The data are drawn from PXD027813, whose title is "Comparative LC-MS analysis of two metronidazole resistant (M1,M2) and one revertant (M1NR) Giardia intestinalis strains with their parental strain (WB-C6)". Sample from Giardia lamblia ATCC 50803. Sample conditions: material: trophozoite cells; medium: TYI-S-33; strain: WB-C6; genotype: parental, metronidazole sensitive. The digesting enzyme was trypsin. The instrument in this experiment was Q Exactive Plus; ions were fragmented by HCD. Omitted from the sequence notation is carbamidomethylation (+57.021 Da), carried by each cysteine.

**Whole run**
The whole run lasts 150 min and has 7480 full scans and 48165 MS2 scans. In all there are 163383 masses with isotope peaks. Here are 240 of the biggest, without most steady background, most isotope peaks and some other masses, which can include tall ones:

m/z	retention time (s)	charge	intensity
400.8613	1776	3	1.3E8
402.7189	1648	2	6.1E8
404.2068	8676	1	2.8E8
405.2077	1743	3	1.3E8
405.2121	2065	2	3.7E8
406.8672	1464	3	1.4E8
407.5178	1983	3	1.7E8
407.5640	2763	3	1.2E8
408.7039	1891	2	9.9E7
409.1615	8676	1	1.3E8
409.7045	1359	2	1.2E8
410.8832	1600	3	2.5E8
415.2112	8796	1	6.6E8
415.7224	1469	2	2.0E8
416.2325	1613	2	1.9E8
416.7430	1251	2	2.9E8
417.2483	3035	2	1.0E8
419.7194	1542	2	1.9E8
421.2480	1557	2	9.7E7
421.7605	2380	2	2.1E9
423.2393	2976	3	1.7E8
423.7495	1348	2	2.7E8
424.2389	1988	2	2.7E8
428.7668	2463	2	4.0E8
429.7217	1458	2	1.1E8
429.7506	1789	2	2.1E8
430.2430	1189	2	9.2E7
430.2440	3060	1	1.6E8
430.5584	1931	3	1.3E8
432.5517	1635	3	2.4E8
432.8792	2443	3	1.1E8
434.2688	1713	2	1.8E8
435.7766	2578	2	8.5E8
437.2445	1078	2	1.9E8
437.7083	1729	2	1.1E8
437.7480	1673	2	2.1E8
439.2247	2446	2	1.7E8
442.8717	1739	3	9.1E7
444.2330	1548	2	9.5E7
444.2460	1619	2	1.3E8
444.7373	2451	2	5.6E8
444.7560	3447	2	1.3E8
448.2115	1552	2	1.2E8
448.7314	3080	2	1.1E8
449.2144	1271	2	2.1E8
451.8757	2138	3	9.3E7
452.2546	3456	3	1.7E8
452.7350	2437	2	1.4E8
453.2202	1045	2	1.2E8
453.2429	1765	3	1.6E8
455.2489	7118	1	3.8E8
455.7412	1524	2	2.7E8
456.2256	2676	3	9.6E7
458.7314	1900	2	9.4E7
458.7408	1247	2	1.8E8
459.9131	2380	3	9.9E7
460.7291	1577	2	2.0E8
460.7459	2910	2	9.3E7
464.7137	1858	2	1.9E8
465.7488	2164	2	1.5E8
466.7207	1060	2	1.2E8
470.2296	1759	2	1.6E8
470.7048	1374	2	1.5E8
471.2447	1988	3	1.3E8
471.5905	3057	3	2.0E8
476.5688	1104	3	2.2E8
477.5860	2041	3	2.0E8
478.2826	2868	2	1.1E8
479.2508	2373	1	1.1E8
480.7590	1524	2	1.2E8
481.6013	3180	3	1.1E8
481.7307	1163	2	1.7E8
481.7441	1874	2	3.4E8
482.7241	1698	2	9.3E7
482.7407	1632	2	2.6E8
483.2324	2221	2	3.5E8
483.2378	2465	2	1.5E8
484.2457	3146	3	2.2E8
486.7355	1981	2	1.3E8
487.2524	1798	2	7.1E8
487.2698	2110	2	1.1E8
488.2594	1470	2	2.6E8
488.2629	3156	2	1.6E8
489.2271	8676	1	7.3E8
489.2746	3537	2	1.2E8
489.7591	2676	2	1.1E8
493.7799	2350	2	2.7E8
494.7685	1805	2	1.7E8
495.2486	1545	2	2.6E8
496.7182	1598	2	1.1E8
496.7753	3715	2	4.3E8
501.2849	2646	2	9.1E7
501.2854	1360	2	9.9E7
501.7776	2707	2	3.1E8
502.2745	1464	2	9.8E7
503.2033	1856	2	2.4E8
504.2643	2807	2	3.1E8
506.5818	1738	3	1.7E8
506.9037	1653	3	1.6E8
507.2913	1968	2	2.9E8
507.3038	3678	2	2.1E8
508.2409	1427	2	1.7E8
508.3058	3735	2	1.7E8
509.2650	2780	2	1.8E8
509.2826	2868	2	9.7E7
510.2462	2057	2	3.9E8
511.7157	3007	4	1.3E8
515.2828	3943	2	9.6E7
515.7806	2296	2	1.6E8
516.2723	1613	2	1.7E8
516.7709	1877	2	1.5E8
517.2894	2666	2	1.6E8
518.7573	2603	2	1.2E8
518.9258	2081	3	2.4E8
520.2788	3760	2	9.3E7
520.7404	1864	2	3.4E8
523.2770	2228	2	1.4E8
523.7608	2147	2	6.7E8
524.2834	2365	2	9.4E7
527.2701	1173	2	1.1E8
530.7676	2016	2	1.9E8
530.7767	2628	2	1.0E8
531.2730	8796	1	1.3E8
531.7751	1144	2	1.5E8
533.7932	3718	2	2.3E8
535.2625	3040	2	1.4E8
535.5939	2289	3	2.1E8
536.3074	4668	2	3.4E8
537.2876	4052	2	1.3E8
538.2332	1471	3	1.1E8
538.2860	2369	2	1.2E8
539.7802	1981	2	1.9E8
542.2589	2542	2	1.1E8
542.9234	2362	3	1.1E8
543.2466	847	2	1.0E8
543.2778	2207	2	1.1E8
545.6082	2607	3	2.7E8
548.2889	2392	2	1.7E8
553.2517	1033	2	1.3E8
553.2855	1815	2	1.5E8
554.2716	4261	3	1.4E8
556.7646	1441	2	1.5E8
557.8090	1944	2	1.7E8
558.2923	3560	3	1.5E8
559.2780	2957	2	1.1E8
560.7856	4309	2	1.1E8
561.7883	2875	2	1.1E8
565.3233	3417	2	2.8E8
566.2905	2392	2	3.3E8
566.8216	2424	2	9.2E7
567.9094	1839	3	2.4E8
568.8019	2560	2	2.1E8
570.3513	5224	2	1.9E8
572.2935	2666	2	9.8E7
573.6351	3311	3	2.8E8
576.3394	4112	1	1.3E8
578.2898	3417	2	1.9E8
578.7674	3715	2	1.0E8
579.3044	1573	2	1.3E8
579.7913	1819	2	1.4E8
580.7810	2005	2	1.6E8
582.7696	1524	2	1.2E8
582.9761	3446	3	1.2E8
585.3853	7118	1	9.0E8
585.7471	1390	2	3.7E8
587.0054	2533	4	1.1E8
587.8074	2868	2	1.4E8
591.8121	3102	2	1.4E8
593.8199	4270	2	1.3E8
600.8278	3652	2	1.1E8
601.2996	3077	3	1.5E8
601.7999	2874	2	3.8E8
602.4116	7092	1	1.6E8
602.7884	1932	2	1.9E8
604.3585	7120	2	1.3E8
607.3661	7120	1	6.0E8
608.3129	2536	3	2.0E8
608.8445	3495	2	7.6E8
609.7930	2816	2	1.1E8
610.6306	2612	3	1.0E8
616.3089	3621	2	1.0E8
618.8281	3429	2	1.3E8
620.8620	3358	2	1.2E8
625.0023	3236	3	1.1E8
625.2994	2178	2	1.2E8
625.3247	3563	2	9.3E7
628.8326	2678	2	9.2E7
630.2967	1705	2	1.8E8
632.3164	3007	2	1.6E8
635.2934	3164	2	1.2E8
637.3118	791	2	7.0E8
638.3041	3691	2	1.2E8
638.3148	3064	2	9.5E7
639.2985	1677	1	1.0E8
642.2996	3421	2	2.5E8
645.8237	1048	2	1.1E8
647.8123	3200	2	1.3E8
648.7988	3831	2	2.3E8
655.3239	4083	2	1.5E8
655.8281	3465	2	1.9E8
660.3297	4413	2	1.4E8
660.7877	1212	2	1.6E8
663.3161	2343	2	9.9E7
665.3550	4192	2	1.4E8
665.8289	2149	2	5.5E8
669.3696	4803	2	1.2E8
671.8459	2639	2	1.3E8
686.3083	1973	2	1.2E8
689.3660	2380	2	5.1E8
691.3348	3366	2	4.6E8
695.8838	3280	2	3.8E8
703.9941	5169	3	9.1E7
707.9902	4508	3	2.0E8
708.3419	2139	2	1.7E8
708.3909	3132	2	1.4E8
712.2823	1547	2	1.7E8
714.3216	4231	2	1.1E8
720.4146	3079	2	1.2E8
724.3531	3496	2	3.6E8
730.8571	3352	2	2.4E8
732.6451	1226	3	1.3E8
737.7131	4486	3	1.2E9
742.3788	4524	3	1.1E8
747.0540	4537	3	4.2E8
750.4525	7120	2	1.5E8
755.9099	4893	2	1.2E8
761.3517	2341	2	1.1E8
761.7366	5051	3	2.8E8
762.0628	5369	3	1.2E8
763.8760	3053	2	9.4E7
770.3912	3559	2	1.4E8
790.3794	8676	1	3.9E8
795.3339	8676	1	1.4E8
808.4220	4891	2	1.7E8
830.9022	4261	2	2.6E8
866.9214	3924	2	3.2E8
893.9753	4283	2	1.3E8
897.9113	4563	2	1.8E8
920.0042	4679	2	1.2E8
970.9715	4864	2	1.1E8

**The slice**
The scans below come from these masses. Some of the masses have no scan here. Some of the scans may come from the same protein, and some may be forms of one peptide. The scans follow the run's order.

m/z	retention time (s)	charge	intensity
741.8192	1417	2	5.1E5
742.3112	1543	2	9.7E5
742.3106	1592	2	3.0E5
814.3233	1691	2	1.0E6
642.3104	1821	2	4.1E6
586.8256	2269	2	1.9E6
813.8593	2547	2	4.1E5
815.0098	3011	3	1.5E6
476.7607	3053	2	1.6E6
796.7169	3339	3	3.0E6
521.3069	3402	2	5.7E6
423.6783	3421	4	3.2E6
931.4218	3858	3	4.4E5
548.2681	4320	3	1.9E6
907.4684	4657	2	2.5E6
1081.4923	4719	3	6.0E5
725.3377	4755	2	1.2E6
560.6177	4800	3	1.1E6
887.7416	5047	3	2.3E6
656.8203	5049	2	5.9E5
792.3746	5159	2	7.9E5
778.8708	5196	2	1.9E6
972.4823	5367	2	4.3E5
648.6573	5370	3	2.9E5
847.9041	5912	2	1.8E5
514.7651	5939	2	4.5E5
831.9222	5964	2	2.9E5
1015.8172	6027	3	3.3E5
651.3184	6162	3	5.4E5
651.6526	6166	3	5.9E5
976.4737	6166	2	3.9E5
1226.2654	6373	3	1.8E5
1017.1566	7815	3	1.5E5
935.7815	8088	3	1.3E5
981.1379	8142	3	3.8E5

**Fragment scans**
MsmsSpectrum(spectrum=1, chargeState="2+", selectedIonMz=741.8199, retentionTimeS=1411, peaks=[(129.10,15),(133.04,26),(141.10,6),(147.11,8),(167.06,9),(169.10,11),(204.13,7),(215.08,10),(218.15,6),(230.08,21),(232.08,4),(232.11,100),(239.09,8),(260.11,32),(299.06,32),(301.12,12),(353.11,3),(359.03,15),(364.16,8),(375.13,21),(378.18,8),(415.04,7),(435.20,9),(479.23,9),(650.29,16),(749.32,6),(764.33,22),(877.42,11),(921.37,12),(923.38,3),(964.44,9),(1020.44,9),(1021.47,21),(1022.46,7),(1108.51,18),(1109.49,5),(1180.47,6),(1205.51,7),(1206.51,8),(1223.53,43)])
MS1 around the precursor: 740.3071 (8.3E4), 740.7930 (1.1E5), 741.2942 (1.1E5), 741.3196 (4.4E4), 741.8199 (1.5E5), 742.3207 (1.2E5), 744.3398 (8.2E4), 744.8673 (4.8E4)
Top candidate: CVDSGSINGNTCAK
Conf.: very strong
From: VSP (GL50803_00114674, A8C008)
Fragment assignments: 129.10 y1-H2O; 133.04 a1; 147.11 y1; 218.15 y2; 232.08 internal CA; 232.11 a2; 260.11 b2; 375.13 b3; 378.18 y3; 479.23 y4; 650.29 y6; 764.33 y7; 877.42 y8; 964.44 y9; 1021.47 y10; 1108.51 y11; 1205.51 y12-H2O; 1206.51 y12-NH3; 1223.53 y12

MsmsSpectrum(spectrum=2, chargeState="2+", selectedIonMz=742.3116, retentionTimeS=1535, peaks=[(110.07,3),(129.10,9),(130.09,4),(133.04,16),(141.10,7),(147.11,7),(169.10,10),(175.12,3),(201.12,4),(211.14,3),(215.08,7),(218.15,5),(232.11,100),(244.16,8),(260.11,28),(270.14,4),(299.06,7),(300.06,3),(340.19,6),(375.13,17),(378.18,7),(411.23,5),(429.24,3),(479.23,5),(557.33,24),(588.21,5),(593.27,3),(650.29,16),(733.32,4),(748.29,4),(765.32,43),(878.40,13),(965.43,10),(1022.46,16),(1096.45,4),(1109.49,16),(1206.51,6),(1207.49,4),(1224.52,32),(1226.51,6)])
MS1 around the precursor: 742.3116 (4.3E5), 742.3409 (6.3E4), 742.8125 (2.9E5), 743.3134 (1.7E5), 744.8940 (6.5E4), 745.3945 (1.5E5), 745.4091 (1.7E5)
Relative to scan 1, this peptide measures about 0.98 Da heavier. The peaks in common include that scan's b2, b3, y1, y2, y3, y4 and y6. Moved by the same mass: scan 1's y7 to 765.32, y8 to 878.40, y9 to 965.43, y10 to 1022.46, y11 to 1109.49.
Top candidate: CVDSGSIN(+0.98)GNTCAK
Conf.: very strong
From: VSP (GL50803_00114674, A8C008)
Fragment assignments: 129.10 y1-H2O; 130.09 y1-NH3; 133.04 a1; 147.11 y1; 201.12 y2-NH3; 218.15 y2; 232.11 a2; 260.11 b2; 375.13 b3; 378.18 y3; 479.23 y4; 588.21 b6-H2O; 593.27 y5; 650.29 y6; 748.29 y7-NH3; 765.32 y7; 878.40 y8; 965.43 y9; 1022.46 y10; 1109.49 y11; 1206.51 y12-H2O; 1207.49 y12-NH3; 1224.52 y12

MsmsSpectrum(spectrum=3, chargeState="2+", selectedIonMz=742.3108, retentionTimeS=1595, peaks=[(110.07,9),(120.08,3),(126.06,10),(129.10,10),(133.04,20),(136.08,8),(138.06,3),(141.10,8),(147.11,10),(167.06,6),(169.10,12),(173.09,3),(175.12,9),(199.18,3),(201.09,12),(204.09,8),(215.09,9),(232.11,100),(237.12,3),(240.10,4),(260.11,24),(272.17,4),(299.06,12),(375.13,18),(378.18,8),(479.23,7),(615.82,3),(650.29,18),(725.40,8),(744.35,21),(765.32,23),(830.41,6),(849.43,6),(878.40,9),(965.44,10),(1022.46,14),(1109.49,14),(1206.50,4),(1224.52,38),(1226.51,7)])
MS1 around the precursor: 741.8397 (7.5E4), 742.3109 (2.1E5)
Same precursor as scan 2. Shared peaks include that scan's y4, y6, y7, y8, y9, y10, y11 and y12.
Top candidate: CVDSGSIN(+0.98)GNTCAK
Conf.: very strong
From: VSP (GL50803_00114674, A8C008)
Fragment assignments: 129.10 y1-H2O; 133.04 a1; 147.11 y1; 232.11 a2; 260.11 b2; 375.13 b3; 378.18 y3; 479.23 y4; 650.29 y6; 765.32 y7; 878.40 y8; 965.44 y9; 1022.46 y10; 1109.49 y11; 1206.50 y12-H2O; 1224.52 y12

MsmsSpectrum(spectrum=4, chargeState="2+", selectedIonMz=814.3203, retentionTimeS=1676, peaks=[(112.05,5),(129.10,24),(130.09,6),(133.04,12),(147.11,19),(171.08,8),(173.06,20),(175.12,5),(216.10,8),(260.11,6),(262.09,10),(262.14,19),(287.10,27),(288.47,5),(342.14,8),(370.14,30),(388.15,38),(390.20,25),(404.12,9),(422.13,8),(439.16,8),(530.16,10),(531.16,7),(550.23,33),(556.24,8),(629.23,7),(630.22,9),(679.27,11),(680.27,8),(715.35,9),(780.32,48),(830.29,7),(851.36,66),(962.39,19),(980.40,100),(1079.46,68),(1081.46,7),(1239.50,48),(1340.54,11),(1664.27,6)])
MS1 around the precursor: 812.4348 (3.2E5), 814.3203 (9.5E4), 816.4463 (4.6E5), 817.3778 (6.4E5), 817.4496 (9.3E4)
Top candidate: DGNTCVEATECGADK isolated at M+1
Conf.: very strong
From: VSP (GL50803_00114674, A8C008)
Fragment assignments: 129.10 y1-H2O; 130.09 y1-NH3; 133.04 C(cam) immonium; 147.11 y1; 173.06 b2; 216.10 internal NT; 260.11 internal CV; 262.09 internal TC; 262.14 y2; 287.10 b3; 370.14 b4-H2O; 388.15 b4; 390.20 y4; 404.12 internal CGAD; 530.16 b5-H2O; 550.23 y5; 629.23 b6-H2O; 630.22 b6-NH3; 679.27 y6; 780.32 y7; 830.29 b8-NH3; 851.36 y8; 962.39 y9-H2O; 980.40 y9; 1079.46 y10; 1239.50 y11; 1340.54 y12

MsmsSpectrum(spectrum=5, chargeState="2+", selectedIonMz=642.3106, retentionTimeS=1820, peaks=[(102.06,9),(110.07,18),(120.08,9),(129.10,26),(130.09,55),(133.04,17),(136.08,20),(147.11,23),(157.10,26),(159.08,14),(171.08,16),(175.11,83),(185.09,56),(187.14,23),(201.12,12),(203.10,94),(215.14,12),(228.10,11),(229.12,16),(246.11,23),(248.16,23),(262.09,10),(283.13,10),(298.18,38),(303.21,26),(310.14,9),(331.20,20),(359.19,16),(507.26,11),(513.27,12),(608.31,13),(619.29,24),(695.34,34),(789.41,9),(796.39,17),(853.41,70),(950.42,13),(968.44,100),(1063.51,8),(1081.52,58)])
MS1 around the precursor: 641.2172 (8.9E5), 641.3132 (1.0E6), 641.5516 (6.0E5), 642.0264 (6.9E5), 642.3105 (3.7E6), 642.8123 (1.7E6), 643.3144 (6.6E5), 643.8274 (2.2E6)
Top candidate: TTLDGTSTCVTK
Conf.: very strong
From: VSP (GL50803_00114674, A8C008)
Fragment assignments: 129.10 y1-H2O; 130.09 y1-NH3; 133.04 C(cam) immonium; 147.11 y1; 159.08 internal GT; 175.11 a2; 185.09 b2-H2O; 187.14 internal TL-CO; 201.12 internal VT; 203.10 b2; 215.14 internal TL; 228.10 internal GTS-H2O; 229.12 internal LD; 246.11 internal GTS; 248.16 y2; 262.09 internal TC; 298.18 b3-H2O; 507.26 y4; 608.31 y5; 695.34 y6; 796.39 y7; 853.41 y8; 950.42 y9-H2O; 968.44 y9; 1063.51 y10-H2O; 1081.52 y10

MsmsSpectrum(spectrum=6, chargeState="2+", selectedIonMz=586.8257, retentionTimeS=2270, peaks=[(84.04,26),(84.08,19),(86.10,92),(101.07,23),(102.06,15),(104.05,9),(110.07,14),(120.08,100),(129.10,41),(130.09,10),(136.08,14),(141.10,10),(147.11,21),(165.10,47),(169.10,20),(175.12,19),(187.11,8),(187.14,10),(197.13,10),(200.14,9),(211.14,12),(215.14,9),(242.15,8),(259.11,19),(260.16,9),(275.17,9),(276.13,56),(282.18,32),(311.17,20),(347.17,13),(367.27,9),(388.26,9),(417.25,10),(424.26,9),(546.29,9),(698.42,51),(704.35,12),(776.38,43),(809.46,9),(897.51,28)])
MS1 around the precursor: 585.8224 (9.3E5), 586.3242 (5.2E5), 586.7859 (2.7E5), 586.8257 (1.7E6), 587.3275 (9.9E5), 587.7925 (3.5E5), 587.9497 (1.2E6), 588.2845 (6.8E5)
Top candidate: FQAQPNVIQK
Conf.: very strong
From: isoleucine--tRNA ligase (GL50803_00104173, E2RU41)
Fragment assignments: 84.04 Q-NH3 immonium; 84.08 K-NH3 immonium; 86.10 L/I immonium; 101.07 Q immonium; 120.08 F immonium; 129.10 y1-H2O; 130.09 y1-NH3; 147.11 y1; 242.15 internal IQ; 259.11 b2-NH3; 275.17 y2; 276.13 b2; 311.17 internal PNV; 347.17 b3; 388.26 y3; 424.26 internal PNVI; 698.42 y6; 809.46 y7-NH3; 897.51 y8

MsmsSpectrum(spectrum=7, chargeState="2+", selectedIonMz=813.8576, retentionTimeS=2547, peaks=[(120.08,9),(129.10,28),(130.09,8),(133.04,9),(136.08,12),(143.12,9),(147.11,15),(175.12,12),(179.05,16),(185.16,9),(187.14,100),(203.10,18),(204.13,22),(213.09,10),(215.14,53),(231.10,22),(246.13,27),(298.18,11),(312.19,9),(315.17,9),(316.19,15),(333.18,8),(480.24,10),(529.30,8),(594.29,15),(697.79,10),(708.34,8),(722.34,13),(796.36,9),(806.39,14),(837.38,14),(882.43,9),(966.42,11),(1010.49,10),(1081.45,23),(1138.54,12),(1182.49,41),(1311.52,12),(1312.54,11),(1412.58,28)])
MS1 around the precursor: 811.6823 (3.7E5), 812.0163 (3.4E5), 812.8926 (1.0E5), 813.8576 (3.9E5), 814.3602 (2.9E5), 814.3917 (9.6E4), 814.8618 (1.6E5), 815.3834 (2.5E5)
Top candidate: TLTETDEDQNFEGK
Conf.: very strong
From: Uncharacterized protein (GL50803_005437, A8B3J9)
Fragment assignments: 120.08 F immonium; 129.10 y1-H2O; 130.09 y1-NH3; 147.11 y1; 187.14 a2; 203.10 internal TE-CO; 204.13 y2; 213.09 internal TE-H2O; 215.14 b2; 231.10 internal TE; 298.18 b3-H2O; 315.17 y3-H2O; 316.19 b3; 333.18 y3; 480.24 y4; 594.29 y5; 697.79 y12-H2O 2+; 722.34 y6; 837.38 y7; 966.42 y8; 1081.45 y9; 1182.49 y10; 1311.52 y11; 1412.58 y12

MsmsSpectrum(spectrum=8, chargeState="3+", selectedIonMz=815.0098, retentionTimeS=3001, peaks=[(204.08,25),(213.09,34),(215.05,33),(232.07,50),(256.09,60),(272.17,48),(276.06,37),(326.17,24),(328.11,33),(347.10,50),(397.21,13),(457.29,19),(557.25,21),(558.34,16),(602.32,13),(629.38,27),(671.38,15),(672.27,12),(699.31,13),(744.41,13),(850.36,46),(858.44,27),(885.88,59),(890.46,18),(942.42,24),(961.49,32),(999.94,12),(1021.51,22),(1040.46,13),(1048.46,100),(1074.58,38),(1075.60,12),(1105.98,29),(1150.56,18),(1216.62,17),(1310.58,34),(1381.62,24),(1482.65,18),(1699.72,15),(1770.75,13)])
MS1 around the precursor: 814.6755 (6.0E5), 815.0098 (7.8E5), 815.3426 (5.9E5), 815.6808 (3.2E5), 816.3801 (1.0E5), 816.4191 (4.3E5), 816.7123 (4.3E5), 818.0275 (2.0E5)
Top candidate: ACDPDIAGCTACEYNDATGKPR isolated at M+1
Conf.: very strong
From: VSP (GL50803_00114674, A8C008)
Fragment assignments: 204.08 a2; 213.09 internal DP; 232.07 b2; 272.17 y2; 276.06 internal CD; 326.17 internal PDI; 328.11 internal DPD; 347.10 b3; 397.21 internal PDIA; 457.29 y4; 558.34 y5; 629.38 y6; 672.27 b6; 699.31 y19 3+; 850.36 y15 2+; 858.44 y8; 885.88 y16 2+; 942.42 y17 2+; 999.94 y18 2+; 1021.51 y9; 1048.46 y19 2+; 1105.98 y20 2+; 1150.56 y10; 1310.58 y11; 1381.62 y12; 1482.65 y13; 1699.72 y15; 1770.75 y16

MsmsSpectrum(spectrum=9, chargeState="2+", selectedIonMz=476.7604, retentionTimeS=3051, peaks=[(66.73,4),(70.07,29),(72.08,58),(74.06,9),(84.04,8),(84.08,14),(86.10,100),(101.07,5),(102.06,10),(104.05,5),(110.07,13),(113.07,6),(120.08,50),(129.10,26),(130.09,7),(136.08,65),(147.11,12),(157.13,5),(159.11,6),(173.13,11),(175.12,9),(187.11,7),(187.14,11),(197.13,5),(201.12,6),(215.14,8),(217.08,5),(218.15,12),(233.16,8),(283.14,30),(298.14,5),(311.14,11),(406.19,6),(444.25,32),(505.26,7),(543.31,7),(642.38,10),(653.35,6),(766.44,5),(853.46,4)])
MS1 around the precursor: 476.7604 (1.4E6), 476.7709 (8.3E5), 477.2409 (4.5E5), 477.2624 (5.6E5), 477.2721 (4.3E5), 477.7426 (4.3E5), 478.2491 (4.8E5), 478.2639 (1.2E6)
Top candidate: YFVVPEAK
Conf.: very strong
From: VSP (GL50803_00114674, A8C008)
Fragment assignments: 70.07 P immonium; 72.08 V immonium; 84.04 E-H2O immonium; 84.08 K-NH3 immonium; 102.06 E immonium; 120.08 F immonium; 129.10 y1-H2O; 130.09 y1-NH3; 136.08 Y immonium; 147.11 y1; 197.13 internal VP; 201.12 y2-NH3; 218.15 y2; 283.14 a2; 298.14 internal PEA; 311.14 b2; 444.25 y4; 543.31 y5; 642.38 y6

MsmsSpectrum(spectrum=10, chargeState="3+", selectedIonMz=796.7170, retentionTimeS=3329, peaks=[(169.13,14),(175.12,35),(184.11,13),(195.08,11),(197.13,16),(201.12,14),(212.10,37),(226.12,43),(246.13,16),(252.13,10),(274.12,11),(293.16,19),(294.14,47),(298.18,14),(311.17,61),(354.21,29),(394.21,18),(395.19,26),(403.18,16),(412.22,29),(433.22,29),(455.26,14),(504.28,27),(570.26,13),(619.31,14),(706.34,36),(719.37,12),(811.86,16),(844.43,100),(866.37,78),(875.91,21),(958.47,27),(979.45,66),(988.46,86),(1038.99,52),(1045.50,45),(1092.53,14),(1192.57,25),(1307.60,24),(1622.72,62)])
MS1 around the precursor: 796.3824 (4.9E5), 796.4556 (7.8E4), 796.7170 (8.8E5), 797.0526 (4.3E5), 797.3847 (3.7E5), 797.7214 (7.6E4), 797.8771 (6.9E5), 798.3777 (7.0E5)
Top candidate: NPVTPQKPGSECILCSDTIDR isolated at M+1
Conf.: very strong
From: VSP (GL50803_00114674, A8C008)
Fragment assignments: 169.13 internal PV-CO; 175.12 y1; 184.11 a2; 195.08 b2-NH3; 197.13 internal PV; 201.12 internal VT; 212.10 b2; 226.12 internal PQ; 246.13 internal CI-CO; 274.12 internal CI; 293.16 b3-H2O; 294.14 b3-NH3; 298.18 internal PVT; 311.17 b3; 354.21 internal PQK; 394.21 b4-H2O; 395.19 b4-NH3; 412.22 b4; 455.26 internal TPQK; 504.28 y4; 619.31 y5; 706.34 y6; 811.86 y14 2+; 866.37 y7; 875.91 y15 2+; 979.45 y8; 988.46 y17 2+; 1038.99 y18 2+; 1092.53 y9; 1622.72 y14

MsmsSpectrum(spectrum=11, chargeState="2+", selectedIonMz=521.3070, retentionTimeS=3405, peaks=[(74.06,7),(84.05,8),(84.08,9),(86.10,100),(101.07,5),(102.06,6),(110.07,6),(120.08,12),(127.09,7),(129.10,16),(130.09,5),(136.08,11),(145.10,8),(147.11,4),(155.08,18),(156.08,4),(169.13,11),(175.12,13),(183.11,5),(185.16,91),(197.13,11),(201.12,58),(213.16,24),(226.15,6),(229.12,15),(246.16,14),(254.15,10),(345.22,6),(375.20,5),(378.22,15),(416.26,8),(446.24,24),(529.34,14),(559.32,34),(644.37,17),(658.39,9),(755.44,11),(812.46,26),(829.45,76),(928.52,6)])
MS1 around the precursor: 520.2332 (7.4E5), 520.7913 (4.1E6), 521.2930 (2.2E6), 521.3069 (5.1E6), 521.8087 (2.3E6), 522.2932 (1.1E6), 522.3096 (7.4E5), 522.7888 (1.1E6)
Top candidate: LVGQDLAGLR
Conf.: very strong
From: isoleucine--tRNA ligase (GL50803_00104173, E2RU41)
Fragment assignments: 84.05 Q-NH3 immonium; 86.10 L/I immonium; 101.07 Q immonium; 175.12 y1; 185.16 a2; 213.16 b2; 345.22 y3; 416.26 y4; 529.34 y5; 644.37 y6; 829.45 y8; 928.52 y9
Probable second peptide in the scan: DLGPVIAEAR (2+), giving 229.12 b2; 246.16 y2; 375.20 y3; 446.24 y4; 559.32 y5; 658.39 y6; 755.44 y7; 812.46 y8

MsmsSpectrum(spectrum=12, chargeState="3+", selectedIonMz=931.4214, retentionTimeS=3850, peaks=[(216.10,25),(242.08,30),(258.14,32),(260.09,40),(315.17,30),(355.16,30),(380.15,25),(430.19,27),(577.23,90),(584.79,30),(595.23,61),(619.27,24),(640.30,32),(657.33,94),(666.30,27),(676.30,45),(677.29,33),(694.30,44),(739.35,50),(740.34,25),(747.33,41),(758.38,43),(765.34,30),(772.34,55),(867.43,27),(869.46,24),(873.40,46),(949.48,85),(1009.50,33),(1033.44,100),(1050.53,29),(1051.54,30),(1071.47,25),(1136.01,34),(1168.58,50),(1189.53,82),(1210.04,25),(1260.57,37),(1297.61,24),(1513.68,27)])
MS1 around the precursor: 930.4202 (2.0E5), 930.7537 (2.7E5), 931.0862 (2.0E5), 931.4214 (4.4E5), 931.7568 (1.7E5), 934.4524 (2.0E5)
Top candidate: VASPPGNLMCTEATTAGVCDTPNANNK isolated at M+2
Conf.: strong
From: VSP (GL50803_00114674, A8C008)
Fragment assignments: 258.14 b3; 640.30 y6-NH3; 657.33 y6; 758.38 y7; 867.43 b9; 873.40 y8; 1033.44 y9; 1189.53 y11; 1260.57 y12; 1513.68 b15-NH3

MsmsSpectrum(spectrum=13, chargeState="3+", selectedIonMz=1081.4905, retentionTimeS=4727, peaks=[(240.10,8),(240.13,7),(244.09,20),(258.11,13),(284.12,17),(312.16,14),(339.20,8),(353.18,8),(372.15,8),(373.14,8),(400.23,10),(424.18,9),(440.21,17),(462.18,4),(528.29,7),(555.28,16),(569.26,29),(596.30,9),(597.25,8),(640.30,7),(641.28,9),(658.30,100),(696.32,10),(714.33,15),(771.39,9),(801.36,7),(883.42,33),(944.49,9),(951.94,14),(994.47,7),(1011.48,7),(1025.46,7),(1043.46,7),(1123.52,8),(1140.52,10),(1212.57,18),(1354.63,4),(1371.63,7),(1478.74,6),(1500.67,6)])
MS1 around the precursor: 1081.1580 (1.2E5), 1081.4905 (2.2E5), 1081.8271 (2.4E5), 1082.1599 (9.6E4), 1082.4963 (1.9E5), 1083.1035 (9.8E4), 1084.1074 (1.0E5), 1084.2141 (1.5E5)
Top candidate: EQLEDVSNQSQIESANEQPADSALPVDQEA isolated at M+1
Conf.: moderate
Other candidates: EQLEDVSNQSQIESAN(+0.98)EQPADSALPVDQEA, very weak
From: Uncharacterized protein (GL50803_0014045, A8BMB7)
Fragment assignments, assuming the first: 240.10 b2-H2O; 244.09 internal NE; 258.11 b2; 284.12 internal PAD; 312.16 internal PVD; 353.18 b3-H2O; 372.15 internal NEQ; 373.14 internal DQE; 440.21 internal PVDQ; 462.18 y4; 555.28 internal PADSAL; 569.26 internal PVDQE; 597.25 b5-H2O; 640.30 y6-H2O; 641.28 y6-NH3; 658.30 y6; 696.32 b6-H2O; 714.33 b6; 771.39 y7; 801.36 b7; 1025.46 b9-H2O; 1043.46 b9; 1212.57 y12; 1371.63 b12; 1500.67 b13

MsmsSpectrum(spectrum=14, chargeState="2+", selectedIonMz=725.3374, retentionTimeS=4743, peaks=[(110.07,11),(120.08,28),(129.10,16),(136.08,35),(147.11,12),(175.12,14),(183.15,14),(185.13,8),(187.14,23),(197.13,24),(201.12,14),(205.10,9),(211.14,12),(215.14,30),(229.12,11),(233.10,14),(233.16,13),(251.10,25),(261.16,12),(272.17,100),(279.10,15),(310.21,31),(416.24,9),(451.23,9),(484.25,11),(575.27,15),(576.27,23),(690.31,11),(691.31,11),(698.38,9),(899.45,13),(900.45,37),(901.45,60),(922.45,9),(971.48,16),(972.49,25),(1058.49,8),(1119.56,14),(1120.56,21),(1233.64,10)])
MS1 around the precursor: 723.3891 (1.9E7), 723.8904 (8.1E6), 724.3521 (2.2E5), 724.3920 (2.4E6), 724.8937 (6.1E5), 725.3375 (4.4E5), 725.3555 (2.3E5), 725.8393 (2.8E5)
Top candidate: DYLDNMTIPDPR
Conf.: very strong
From: isoleucine--tRNA ligase (GL50803_00104173, E2RU41)
Fragment assignments: 136.08 Y immonium; 175.12 y1; 251.10 a2; 272.17 y2; 279.10 b2; 484.25 y4; 698.38 y6; 1058.49 y9

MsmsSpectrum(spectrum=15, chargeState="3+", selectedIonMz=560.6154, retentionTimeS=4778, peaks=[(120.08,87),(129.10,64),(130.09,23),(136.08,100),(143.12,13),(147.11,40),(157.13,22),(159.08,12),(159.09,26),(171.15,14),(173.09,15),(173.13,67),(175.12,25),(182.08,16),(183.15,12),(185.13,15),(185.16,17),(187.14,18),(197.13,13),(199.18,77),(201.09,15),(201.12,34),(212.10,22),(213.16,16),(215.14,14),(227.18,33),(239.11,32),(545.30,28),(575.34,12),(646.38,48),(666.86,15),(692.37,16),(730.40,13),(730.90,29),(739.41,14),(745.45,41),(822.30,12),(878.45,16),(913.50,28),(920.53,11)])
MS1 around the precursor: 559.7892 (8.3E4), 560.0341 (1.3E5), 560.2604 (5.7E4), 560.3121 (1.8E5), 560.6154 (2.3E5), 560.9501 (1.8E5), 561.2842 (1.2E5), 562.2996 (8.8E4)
Top candidate: AENSPCYLVAESLVK
Conf.: strong
From: isoleucine--tRNA ligase (GL50803_00104173, E2RU41)
Fragment assignments: 129.10 y1-H2O; 130.09 y1-NH3; 136.08 Y immonium; 147.11 y1; 173.09 a2; 201.09 b2; 215.14 y4-NH3 2+; 575.34 y5; 646.38 y6; 745.45 y7

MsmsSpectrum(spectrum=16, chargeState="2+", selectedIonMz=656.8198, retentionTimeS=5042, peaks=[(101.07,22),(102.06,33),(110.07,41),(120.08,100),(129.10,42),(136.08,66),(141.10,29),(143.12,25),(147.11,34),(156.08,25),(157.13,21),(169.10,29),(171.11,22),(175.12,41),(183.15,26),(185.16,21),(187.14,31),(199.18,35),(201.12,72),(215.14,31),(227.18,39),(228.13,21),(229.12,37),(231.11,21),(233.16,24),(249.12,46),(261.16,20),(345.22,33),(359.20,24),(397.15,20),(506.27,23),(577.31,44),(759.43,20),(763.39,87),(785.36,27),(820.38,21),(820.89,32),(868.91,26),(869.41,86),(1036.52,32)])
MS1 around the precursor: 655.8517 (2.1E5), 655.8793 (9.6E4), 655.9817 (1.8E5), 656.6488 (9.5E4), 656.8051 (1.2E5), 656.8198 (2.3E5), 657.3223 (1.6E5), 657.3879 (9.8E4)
Top candidate: EFSSVWAFSPR
Conf.: very strong
From: Kelch motif-containing protein (GL50803_008789, A8BGN1)
Fragment assignments: 102.06 a1; 120.08 F immonium; 175.12 y1; 249.12 a2; 359.20 y3; 506.27 y4; 577.31 y5; 763.39 y6; 1036.52 y9

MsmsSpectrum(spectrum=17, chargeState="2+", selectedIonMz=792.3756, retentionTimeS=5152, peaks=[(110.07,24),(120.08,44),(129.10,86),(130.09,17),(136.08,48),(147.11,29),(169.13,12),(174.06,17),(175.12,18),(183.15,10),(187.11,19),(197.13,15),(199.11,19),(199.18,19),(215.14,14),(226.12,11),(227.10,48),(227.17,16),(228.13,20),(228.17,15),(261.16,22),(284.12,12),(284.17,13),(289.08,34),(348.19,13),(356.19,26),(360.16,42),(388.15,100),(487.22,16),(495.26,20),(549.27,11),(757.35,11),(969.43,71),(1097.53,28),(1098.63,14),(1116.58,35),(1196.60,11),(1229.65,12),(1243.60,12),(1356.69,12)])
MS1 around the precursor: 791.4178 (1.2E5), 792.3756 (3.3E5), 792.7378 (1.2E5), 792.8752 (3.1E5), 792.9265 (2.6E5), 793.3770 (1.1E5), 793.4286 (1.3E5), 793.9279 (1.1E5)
Top candidate: (+42.01)-MDVVKPDFDFSNK
Conf.: very strong
From: Uncharacterized protein (GL50803_0014045, A8BMB7)
Fragment assignments: 120.08 F immonium; 129.10 y1-H2O; 130.09 y1-NH3; 147.11 y1; 174.06 b1; 228.17 internal VK; 261.16 y2; 289.08 b2; 348.19 y3; 360.16 a3; 388.15 b3; 487.22 b4; 495.26 y4; 549.27 y9 2+; 757.35 y6; 969.43 y8; 1097.53 y9; 1196.60 y10

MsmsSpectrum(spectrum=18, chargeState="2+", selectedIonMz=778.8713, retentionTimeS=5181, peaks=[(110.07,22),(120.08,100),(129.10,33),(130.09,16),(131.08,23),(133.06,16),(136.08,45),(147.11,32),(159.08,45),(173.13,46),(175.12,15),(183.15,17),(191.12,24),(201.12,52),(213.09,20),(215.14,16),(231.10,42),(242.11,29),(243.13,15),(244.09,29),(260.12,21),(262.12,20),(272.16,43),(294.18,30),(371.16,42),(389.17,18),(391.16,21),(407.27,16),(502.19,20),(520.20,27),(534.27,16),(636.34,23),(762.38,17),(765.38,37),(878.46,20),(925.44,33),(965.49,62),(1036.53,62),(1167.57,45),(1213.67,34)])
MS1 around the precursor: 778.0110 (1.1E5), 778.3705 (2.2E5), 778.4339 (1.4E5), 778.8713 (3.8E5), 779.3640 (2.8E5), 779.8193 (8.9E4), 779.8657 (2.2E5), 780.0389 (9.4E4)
Top candidate: SATEMASIENDIFK isolated at M+1
Conf.: very strong
From: isoleucine--tRNA ligase (GL50803_00104173, E2RU41)
Fragment assignments: 120.08 F immonium; 129.10 y1-H2O; 130.09 y1-NH3; 131.08 a2; 147.11 y1; 159.08 b2; 173.13 internal SI-CO; 201.12 internal SI; 213.09 internal TE-H2O; 215.14 internal IE-CO; 231.10 internal TE; 242.11 b3-H2O; 243.13 internal IE; 244.09 internal EN; 260.12 b3; 272.16 internal ASI; 294.18 y2; 371.16 b4-H2O; 389.17 b4; 407.27 y3; 502.19 b5-H2O; 520.20 b5; 636.34 y5; 765.38 y6; 878.46 y7; 965.49 y8; 1036.53 y9; 1167.57 y10

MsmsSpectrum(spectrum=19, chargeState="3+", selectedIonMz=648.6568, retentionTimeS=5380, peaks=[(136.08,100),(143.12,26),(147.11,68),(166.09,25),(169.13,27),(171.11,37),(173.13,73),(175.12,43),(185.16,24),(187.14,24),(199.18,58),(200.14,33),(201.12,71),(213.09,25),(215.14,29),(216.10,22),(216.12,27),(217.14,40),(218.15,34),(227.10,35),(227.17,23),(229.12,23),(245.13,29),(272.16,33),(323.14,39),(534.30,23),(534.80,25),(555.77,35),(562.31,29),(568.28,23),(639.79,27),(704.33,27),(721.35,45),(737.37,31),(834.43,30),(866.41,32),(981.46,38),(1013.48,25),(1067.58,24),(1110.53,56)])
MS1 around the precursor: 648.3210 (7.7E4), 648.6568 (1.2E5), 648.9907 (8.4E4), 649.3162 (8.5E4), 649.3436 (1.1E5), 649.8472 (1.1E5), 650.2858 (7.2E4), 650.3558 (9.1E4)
Top candidate: NPPSPDLLPFECAPYVK
Conf.: strong
From: Uncharacterized protein (GL50803_0014045, A8BMB7)
Fragment assignments: 136.08 Y immonium; 147.11 y1; 555.77 y9 2+; 704.33 b7-NH3; 721.35 b7; 737.37 y6; 834.43 b8; 866.41 y7; 1013.48 y8; 1110.53 y9

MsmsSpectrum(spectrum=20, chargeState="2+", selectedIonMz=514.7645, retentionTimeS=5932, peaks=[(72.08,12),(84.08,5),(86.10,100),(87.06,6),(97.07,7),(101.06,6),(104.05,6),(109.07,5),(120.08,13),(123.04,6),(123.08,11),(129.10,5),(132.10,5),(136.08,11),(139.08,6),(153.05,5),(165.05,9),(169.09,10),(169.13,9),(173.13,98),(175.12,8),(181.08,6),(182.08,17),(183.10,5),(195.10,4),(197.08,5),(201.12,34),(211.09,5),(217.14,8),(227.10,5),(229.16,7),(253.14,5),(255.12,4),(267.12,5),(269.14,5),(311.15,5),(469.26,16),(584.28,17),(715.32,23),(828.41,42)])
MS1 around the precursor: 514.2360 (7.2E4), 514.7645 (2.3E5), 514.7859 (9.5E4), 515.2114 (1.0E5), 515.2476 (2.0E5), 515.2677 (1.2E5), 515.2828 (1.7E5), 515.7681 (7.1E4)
Top candidate: SILMDFFR
Conf.: very strong
From: Ribosome production factor 2 homolog (GL50803_006835, A8BD66)
Fragment assignments: 86.10 L/I immonium; 104.05 M immonium; 120.08 F immonium; 173.13 a2; 175.12 y1; 201.12 b2; 469.26 y3; 584.28 y4; 715.32 y5; 828.41 y6

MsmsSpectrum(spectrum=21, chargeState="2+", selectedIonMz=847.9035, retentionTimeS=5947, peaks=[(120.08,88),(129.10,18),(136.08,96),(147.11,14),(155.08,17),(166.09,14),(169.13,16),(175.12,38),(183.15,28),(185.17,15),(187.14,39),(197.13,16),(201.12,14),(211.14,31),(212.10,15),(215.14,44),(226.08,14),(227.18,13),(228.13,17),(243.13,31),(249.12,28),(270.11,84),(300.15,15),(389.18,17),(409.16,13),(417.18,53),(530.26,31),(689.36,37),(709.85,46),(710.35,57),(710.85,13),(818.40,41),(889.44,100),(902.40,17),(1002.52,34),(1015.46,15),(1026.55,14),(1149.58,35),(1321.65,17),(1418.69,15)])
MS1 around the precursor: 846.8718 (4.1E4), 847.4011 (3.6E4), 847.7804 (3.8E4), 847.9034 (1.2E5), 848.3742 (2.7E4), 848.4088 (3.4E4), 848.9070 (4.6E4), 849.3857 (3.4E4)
Top candidate: EFPGDFIAEGLDQTR
Conf.: very strong
From: isoleucine--tRNA ligase (GL50803_00104173, E2RU41)
Fragment assignments: 120.08 F immonium; 175.12 y1; 249.12 a2; 270.11 internal PGD; 300.15 internal EGL; 417.18 internal FPGD; 530.26 internal PGDFI; 689.36 y6; 709.85 y13 2+; 710.35 y13 2+ M+1; 818.40 y7; 889.44 y8; 1002.52 y9; 1149.58 y10; 1321.65 y12; 1418.69 y13

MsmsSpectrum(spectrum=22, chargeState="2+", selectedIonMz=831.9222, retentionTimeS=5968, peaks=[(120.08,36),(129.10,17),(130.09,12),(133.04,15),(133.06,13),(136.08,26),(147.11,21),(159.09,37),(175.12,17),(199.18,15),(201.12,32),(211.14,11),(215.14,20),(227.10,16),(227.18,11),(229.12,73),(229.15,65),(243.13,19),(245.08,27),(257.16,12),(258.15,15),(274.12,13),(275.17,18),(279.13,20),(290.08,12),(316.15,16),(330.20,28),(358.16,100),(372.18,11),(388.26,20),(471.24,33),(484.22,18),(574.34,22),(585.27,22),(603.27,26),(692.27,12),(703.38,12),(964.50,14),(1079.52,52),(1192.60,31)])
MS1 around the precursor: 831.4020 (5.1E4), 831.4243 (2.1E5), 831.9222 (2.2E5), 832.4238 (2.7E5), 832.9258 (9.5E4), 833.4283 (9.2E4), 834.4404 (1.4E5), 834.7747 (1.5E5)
Top candidate: IDELIDNFEWIQK
Conf.: very strong
From: Uncharacterized protein (GL50803_0014045, A8BMB7)
Fragment assignments: 120.08 F immonium; 129.10 y1-H2O; 130.09 y1-NH3; 147.11 y1; 159.09 W immonium; 199.18 internal LI-CO; 201.12 a2; 215.14 internal EL-CO; 227.18 internal LI; 229.12 b2; 243.13 internal EL; 245.08 internal DE; 257.16 y2-H2O; 258.15 y2-NH3; 275.17 y2; 358.16 b3; 388.26 y3; 471.24 b4; 574.34 y4; 703.38 y5; 964.50 y7; 1079.52 y8; 1192.60 y9

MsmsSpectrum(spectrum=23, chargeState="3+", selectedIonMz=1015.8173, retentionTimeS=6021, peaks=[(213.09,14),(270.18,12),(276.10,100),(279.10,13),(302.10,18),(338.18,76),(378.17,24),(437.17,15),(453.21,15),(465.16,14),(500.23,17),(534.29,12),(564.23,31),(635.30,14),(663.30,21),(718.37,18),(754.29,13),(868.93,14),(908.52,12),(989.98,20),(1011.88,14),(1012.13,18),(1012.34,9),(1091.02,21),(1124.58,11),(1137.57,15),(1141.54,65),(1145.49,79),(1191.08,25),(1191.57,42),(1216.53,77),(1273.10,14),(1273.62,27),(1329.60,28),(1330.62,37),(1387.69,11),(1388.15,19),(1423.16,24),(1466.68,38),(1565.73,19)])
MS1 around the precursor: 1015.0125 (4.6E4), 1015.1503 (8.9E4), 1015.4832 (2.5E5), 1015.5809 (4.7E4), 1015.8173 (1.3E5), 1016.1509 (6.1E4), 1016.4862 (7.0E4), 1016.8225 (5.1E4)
Top candidate: VVADDYVTSDSGVGIVHIAPFFGEDDYR isolated at M+2
Conf.: very strong
From: isoleucine--tRNA ligase (GL50803_00104173, E2RU41)
Fragment assignments: 270.18 b3; 279.10 internal DY; 302.10 internal ADD; 338.18 y2; 378.17 internal DYV; 453.21 y3; 465.16 internal ADDY; 500.23 b5; 635.30 a6; 663.30 b6; 754.29 y6; 989.98 y18 2+; 1091.02 y20 2+; 1141.54 y21 2+; 1145.49 y9; 1191.08 y22 2+; 1191.57 y22 2+ M+1; 1216.53 y10; 1329.60 y11; 1330.62 y11 M+1; 1423.16 y26 2+; 1466.68 y12; 1565.73 y13

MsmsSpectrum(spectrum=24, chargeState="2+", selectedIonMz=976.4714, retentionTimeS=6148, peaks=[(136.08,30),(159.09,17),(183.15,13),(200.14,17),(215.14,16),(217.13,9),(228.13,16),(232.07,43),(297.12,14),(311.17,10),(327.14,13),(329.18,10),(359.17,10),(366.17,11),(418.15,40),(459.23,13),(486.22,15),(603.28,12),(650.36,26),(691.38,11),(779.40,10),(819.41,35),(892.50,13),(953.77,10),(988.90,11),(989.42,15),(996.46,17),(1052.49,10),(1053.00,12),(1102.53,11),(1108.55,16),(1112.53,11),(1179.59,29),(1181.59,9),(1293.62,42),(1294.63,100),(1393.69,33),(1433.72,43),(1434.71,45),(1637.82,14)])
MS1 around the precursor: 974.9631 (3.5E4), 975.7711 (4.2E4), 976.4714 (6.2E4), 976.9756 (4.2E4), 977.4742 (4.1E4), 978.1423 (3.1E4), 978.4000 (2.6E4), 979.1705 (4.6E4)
Top candidate: EANPFVDASELEFLSQR
Conf.: very strong
From: Ribosome production factor 2 homolog (GL50803_006835, A8BD66)
Fragment assignments: 297.12 b3-H2O; 311.17 internal LSQ-H2O; 329.18 internal LSQ; 359.17 internal NPF; 459.23 internal PFVD; 650.36 y5; 779.40 y6; 819.41 y14 2+; 1108.55 y9; 1179.59 y10; 1294.63 y11; 1393.69 y12; 1637.82 y14

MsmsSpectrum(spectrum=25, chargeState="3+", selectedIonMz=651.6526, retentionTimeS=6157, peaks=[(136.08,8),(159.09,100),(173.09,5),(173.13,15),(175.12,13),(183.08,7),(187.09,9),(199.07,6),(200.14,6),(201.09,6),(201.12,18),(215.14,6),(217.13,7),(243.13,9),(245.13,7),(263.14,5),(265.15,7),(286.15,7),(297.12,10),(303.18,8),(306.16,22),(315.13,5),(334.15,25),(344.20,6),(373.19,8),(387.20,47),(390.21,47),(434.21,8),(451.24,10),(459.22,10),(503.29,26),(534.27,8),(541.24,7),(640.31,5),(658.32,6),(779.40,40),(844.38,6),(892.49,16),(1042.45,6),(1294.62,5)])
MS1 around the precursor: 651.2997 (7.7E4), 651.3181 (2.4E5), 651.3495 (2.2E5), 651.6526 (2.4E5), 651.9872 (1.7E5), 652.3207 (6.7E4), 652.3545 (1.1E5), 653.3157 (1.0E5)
Top candidate: EANPFVDASELEFLSQR isolated at M+1
Conf.: very strong
From: Ribosome production factor 2 homolog (GL50803_006835, A8BD66)
Fragment assignments: 173.09 a2; 173.13 internal LS-CO; 175.12 y1; 183.08 b2-H2O; 201.09 b2; 201.12 internal LS; 215.14 internal EL-CO; 217.13 internal PF-CO; 243.13 internal EL; 245.13 internal PF; 286.15 y2-NH3; 297.12 b3-H2O; 303.18 y2; 315.13 b3; 344.20 internal PFV; 373.19 y3-NH3; 390.21 y3; 459.22 internal PFVD; 503.29 y4; 541.24 b5-H2O; 640.31 b6-H2O; 658.32 b6; 779.40 y6; 844.38 b8; 892.49 y7; 1042.45 b10-H2O; 1294.62 y11

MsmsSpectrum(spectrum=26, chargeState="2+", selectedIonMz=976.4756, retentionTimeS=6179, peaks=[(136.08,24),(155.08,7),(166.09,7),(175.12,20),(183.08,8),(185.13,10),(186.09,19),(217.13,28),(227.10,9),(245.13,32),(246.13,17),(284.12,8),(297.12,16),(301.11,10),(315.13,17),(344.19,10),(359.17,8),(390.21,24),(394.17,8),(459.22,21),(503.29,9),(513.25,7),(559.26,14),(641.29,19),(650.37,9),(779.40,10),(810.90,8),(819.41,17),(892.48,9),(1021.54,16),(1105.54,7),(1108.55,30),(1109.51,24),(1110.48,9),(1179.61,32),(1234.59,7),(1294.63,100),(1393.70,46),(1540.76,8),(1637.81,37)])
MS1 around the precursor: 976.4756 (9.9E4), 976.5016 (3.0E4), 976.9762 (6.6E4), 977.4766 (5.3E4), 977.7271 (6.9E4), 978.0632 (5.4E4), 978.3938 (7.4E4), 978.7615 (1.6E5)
Same precursor as scan 24. Shared peaks include that scan's y5, y6, y9, y10, y11, y12, y14 and y14 2+.
Top candidate: EANPFVDASELEFLSQR
Conf.: very strong
From: Ribosome production factor 2 homolog (GL50803_006835, A8BD66)
Fragment assignments: 175.12 y1; 183.08 b2-H2O; 186.09 internal AN; 217.13 internal PF-CO; 245.13 internal PF; 297.12 b3-H2O; 315.13 b3; 344.19 internal PFV; 359.17 internal NPF; 390.21 y3; 394.17 b4-H2O; 459.22 internal PFVD; 503.29 y4; 559.26 b5; 641.29 b6-NH3; 650.37 y5; 779.40 y6; 810.90 y14-NH3 2+; 819.41 y14 2+; 892.48 y7; 1021.54 y8; 1108.55 y9; 1179.61 y10; 1294.63 y11; 1393.70 y12; 1540.76 y13; 1637.81 y14

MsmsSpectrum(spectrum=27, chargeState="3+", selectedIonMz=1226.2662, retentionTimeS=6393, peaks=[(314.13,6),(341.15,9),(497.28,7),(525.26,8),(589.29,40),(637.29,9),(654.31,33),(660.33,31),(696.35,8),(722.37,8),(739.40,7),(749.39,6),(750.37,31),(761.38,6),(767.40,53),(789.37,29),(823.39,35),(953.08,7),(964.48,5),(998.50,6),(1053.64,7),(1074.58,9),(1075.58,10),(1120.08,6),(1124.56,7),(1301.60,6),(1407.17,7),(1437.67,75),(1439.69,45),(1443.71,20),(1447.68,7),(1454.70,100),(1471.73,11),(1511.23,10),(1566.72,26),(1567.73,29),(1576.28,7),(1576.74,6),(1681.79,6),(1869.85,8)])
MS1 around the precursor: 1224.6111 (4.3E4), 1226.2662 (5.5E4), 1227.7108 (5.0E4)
Top candidate: no confident match

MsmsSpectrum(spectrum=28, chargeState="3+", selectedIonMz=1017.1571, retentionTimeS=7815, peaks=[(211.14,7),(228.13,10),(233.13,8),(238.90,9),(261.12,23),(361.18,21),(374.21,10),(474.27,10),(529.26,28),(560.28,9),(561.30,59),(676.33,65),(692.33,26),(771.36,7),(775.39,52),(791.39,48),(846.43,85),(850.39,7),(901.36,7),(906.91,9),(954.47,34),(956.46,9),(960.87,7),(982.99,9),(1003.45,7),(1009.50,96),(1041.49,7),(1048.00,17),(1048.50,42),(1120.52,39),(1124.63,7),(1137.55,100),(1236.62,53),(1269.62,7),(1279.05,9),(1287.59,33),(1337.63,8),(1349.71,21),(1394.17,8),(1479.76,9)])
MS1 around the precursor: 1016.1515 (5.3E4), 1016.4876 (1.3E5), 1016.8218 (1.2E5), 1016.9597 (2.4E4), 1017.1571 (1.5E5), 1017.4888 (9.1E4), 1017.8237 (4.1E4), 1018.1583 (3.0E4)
Top candidate: DKADVYVYSVQEGDELVQYAVDSIADR isolated at M+2
Conf.: strong
From: isoleucine--tRNA ligase (GL50803_00104173, E2RU41)
Fragment assignments: 228.13 internal VQ; 361.18 y3; 474.27 y4; 529.26 b5; 560.28 y10-H2O 2+; 561.30 y5; 676.33 y6; 692.33 b6; 775.39 y7; 791.39 b7; 846.43 y8; 954.47 b8; 1009.50 y9; 1041.49 b9; 1120.52 y10-NH3; 1137.55 y10; 1236.62 y11; 1287.59 b23 2+; 1349.71 y12

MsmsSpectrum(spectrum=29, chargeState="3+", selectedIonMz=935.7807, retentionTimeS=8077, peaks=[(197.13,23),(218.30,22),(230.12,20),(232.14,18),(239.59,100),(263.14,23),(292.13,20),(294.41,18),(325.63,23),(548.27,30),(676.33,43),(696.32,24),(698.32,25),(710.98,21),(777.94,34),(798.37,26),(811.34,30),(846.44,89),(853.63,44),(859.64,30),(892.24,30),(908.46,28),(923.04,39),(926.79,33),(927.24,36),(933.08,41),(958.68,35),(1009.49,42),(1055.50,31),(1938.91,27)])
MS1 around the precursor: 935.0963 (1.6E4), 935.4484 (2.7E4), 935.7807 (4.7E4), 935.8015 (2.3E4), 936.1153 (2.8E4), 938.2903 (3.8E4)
Top candidate: ADVYVYSVQEGDELVQYAVDSIADR isolated at M+1
Conf.: weak
From: isoleucine--tRNA ligase (GL50803_00104173, E2RU41), if the peptide is right
Fragment assignments: 548.27 b5; 676.33 y6; 798.37 b7; 846.44 y8

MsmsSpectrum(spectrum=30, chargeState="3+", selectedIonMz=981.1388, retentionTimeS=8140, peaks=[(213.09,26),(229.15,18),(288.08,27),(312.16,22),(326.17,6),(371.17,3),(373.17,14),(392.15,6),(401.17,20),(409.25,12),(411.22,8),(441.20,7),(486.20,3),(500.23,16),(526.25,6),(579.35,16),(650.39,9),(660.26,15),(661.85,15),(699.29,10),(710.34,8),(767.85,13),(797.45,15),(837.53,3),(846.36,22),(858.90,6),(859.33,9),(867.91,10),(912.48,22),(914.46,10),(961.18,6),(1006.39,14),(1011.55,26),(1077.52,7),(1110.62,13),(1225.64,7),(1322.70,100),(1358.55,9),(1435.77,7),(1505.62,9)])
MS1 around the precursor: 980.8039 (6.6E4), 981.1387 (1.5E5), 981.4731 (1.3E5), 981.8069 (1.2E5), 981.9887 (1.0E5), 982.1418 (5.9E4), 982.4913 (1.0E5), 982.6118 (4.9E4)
Top candidate: DGDIVCPLDDSGNFLPDVVDFAGLYVK isolated at M+1
Conf.: very strong
From: isoleucine--tRNA ligase (GL50803_00104173, E2RU41)
Fragment assignments: 213.09 internal PD; 229.15 y2-NH3; 288.08 b3; 312.16 internal PDV; 326.17 internal PLD; 371.17 internal CPL; 373.17 a4; 401.17 b4; 409.25 y3; 411.22 internal PDVV; 441.20 internal PLDD; 486.20 internal CPLD; 500.23 b5; 526.25 internal PDVVD; 579.35 y5; 650.39 y6; 660.26 b6; 661.85 y12 2+; 797.45 y7; 912.48 y8; 1011.55 y9; 1110.62 y10; 1225.64 y11; 1322.70 y12; 1358.55 b13; 1435.77 y13; 1505.62 b14

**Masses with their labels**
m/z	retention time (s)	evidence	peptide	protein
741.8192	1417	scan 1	CVDSGSINGNTCAK	VSP (A8C008)
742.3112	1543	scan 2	CVDSGSIN(+0.98)GNTCAK	VSP (A8C008)
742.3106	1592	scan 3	CVDSGSIN(+0.98)GNTCAK	VSP (A8C008)
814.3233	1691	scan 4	DGNTCVEATECGADK isolated at M+1	VSP (A8C008)
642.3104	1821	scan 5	TTLDGTSTCVTK	VSP (A8C008)
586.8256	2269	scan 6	FQAQPNVIQK	isoleucine--tRNA ligase (E2RU41)
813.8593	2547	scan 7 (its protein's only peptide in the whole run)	TLTETDEDQNFEGK	Uncharacterized protein (A8B3J9) (rests on one peptide)
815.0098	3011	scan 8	ACDPDIAGCTACEYNDATGKPR isolated at M+1	VSP (A8C008)
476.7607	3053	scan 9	YFVVPEAK	VSP (A8C008)
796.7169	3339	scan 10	NPVTPQKPGSECILCSDTIDR isolated at M+1	VSP (A8C008)
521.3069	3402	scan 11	LVGQDLAGLR	isoleucine--tRNA ligase (E2RU41)
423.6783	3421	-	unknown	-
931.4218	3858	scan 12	VASPPGNLMCTEATTAGVCDTPNANNK isolated at M+2	VSP (A8C008)
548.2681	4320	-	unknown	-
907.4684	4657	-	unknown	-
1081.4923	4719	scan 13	EQLEDVSNQSQIESANEQPADSALPVDQEA isolated at M+1 (uncertain)	Uncharacterized protein (A8BMB7)
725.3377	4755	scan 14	DYLDNMTIPDPR	isoleucine--tRNA ligase (E2RU41)
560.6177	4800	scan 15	AENSPCYLVAESLVK	isoleucine--tRNA ligase (E2RU41)
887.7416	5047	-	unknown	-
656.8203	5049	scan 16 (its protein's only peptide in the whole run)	EFSSVWAFSPR	Kelch motif-containing protein (A8BGN1) (rests on one peptide)
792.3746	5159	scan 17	(+42.01)-MDVVKPDFDFSNK	Uncharacterized protein (A8BMB7)
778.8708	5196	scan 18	SATEMASIENDIFK isolated at M+1	isoleucine--tRNA ligase (E2RU41)
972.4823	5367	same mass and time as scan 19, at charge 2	NPPSPDLLPFECAPYVK	Uncharacterized protein (A8BMB7)
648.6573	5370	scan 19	NPPSPDLLPFECAPYVK	Uncharacterized protein (A8BMB7)
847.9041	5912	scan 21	EFPGDFIAEGLDQTR	isoleucine--tRNA ligase (E2RU41)
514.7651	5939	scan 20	SILMDFFR	Ribosome production factor 2 homolog (A8BD66)
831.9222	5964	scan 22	IDELIDNFEWIQK	Uncharacterized protein (A8BMB7)
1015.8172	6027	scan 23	VVADDYVTSDSGVGIVHIAPFFGEDDYR isolated at M+2	isoleucine--tRNA ligase (E2RU41)
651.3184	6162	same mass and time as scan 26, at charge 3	EANPFVDASELEFLSQR	Ribosome production factor 2 homolog (A8BD66)
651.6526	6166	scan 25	EANPFVDASELEFLSQR isolated at M+1	Ribosome production factor 2 homolog (A8BD66)
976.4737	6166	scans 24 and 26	EANPFVDASELEFLSQR	Ribosome production factor 2 homolog (A8BD66)
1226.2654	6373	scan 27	unknown	-
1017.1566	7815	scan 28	DKADVYVYSVQEGDELVQYAVDSIADR isolated at M+2	isoleucine--tRNA ligase (E2RU41)
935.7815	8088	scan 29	ADVYVYSVQEGDELVQYAVDSIADR isolated at M+1 (uncertain)	isoleucine--tRNA ligase (E2RU41), if the peptide is right
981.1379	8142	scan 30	DGDIVCPLDDSGNFLPDVVDFAGLYVK isolated at M+1	isoleucine--tRNA ligase (E2RU41)

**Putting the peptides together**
- Scans 1, 2, 3, 4, 5, 8, 9, 10 and 12: 7 peptides of VSP (GL50803_00114674, A8C008). These scans cover residues 129-149, 215-229, 240-261, 273-284, 480-493 and 513-547 of its 720 residues.
- Scans 6, 11, 14, 15, 18, 21, 23, 28 and 30: 9 peptides of isoleucine--tRNA ligase (GL50803_00104173, E2RU41). These scans cover residues 298-312, 336-345, 366-393, 404-430, 563-574, 622-636, 898-907, 1101-1127 and 1144-1157 of its 1165 residues. Scan 29 may belong here too.
- Scans 13, 17, 19 and 22: 4 peptides of Uncharacterized protein (GL50803_0014045, A8BMB7). These scans cover residues 1-13, 25-37, 62-78 and 292-321 of its 321 residues.
- Scans 20, 24, 25 and 26: 2 peptides of Ribosome production factor 2 homolog (GL50803_006835, A8BD66). These scans cover residues 76-92 and 169-176 of its 332 residues.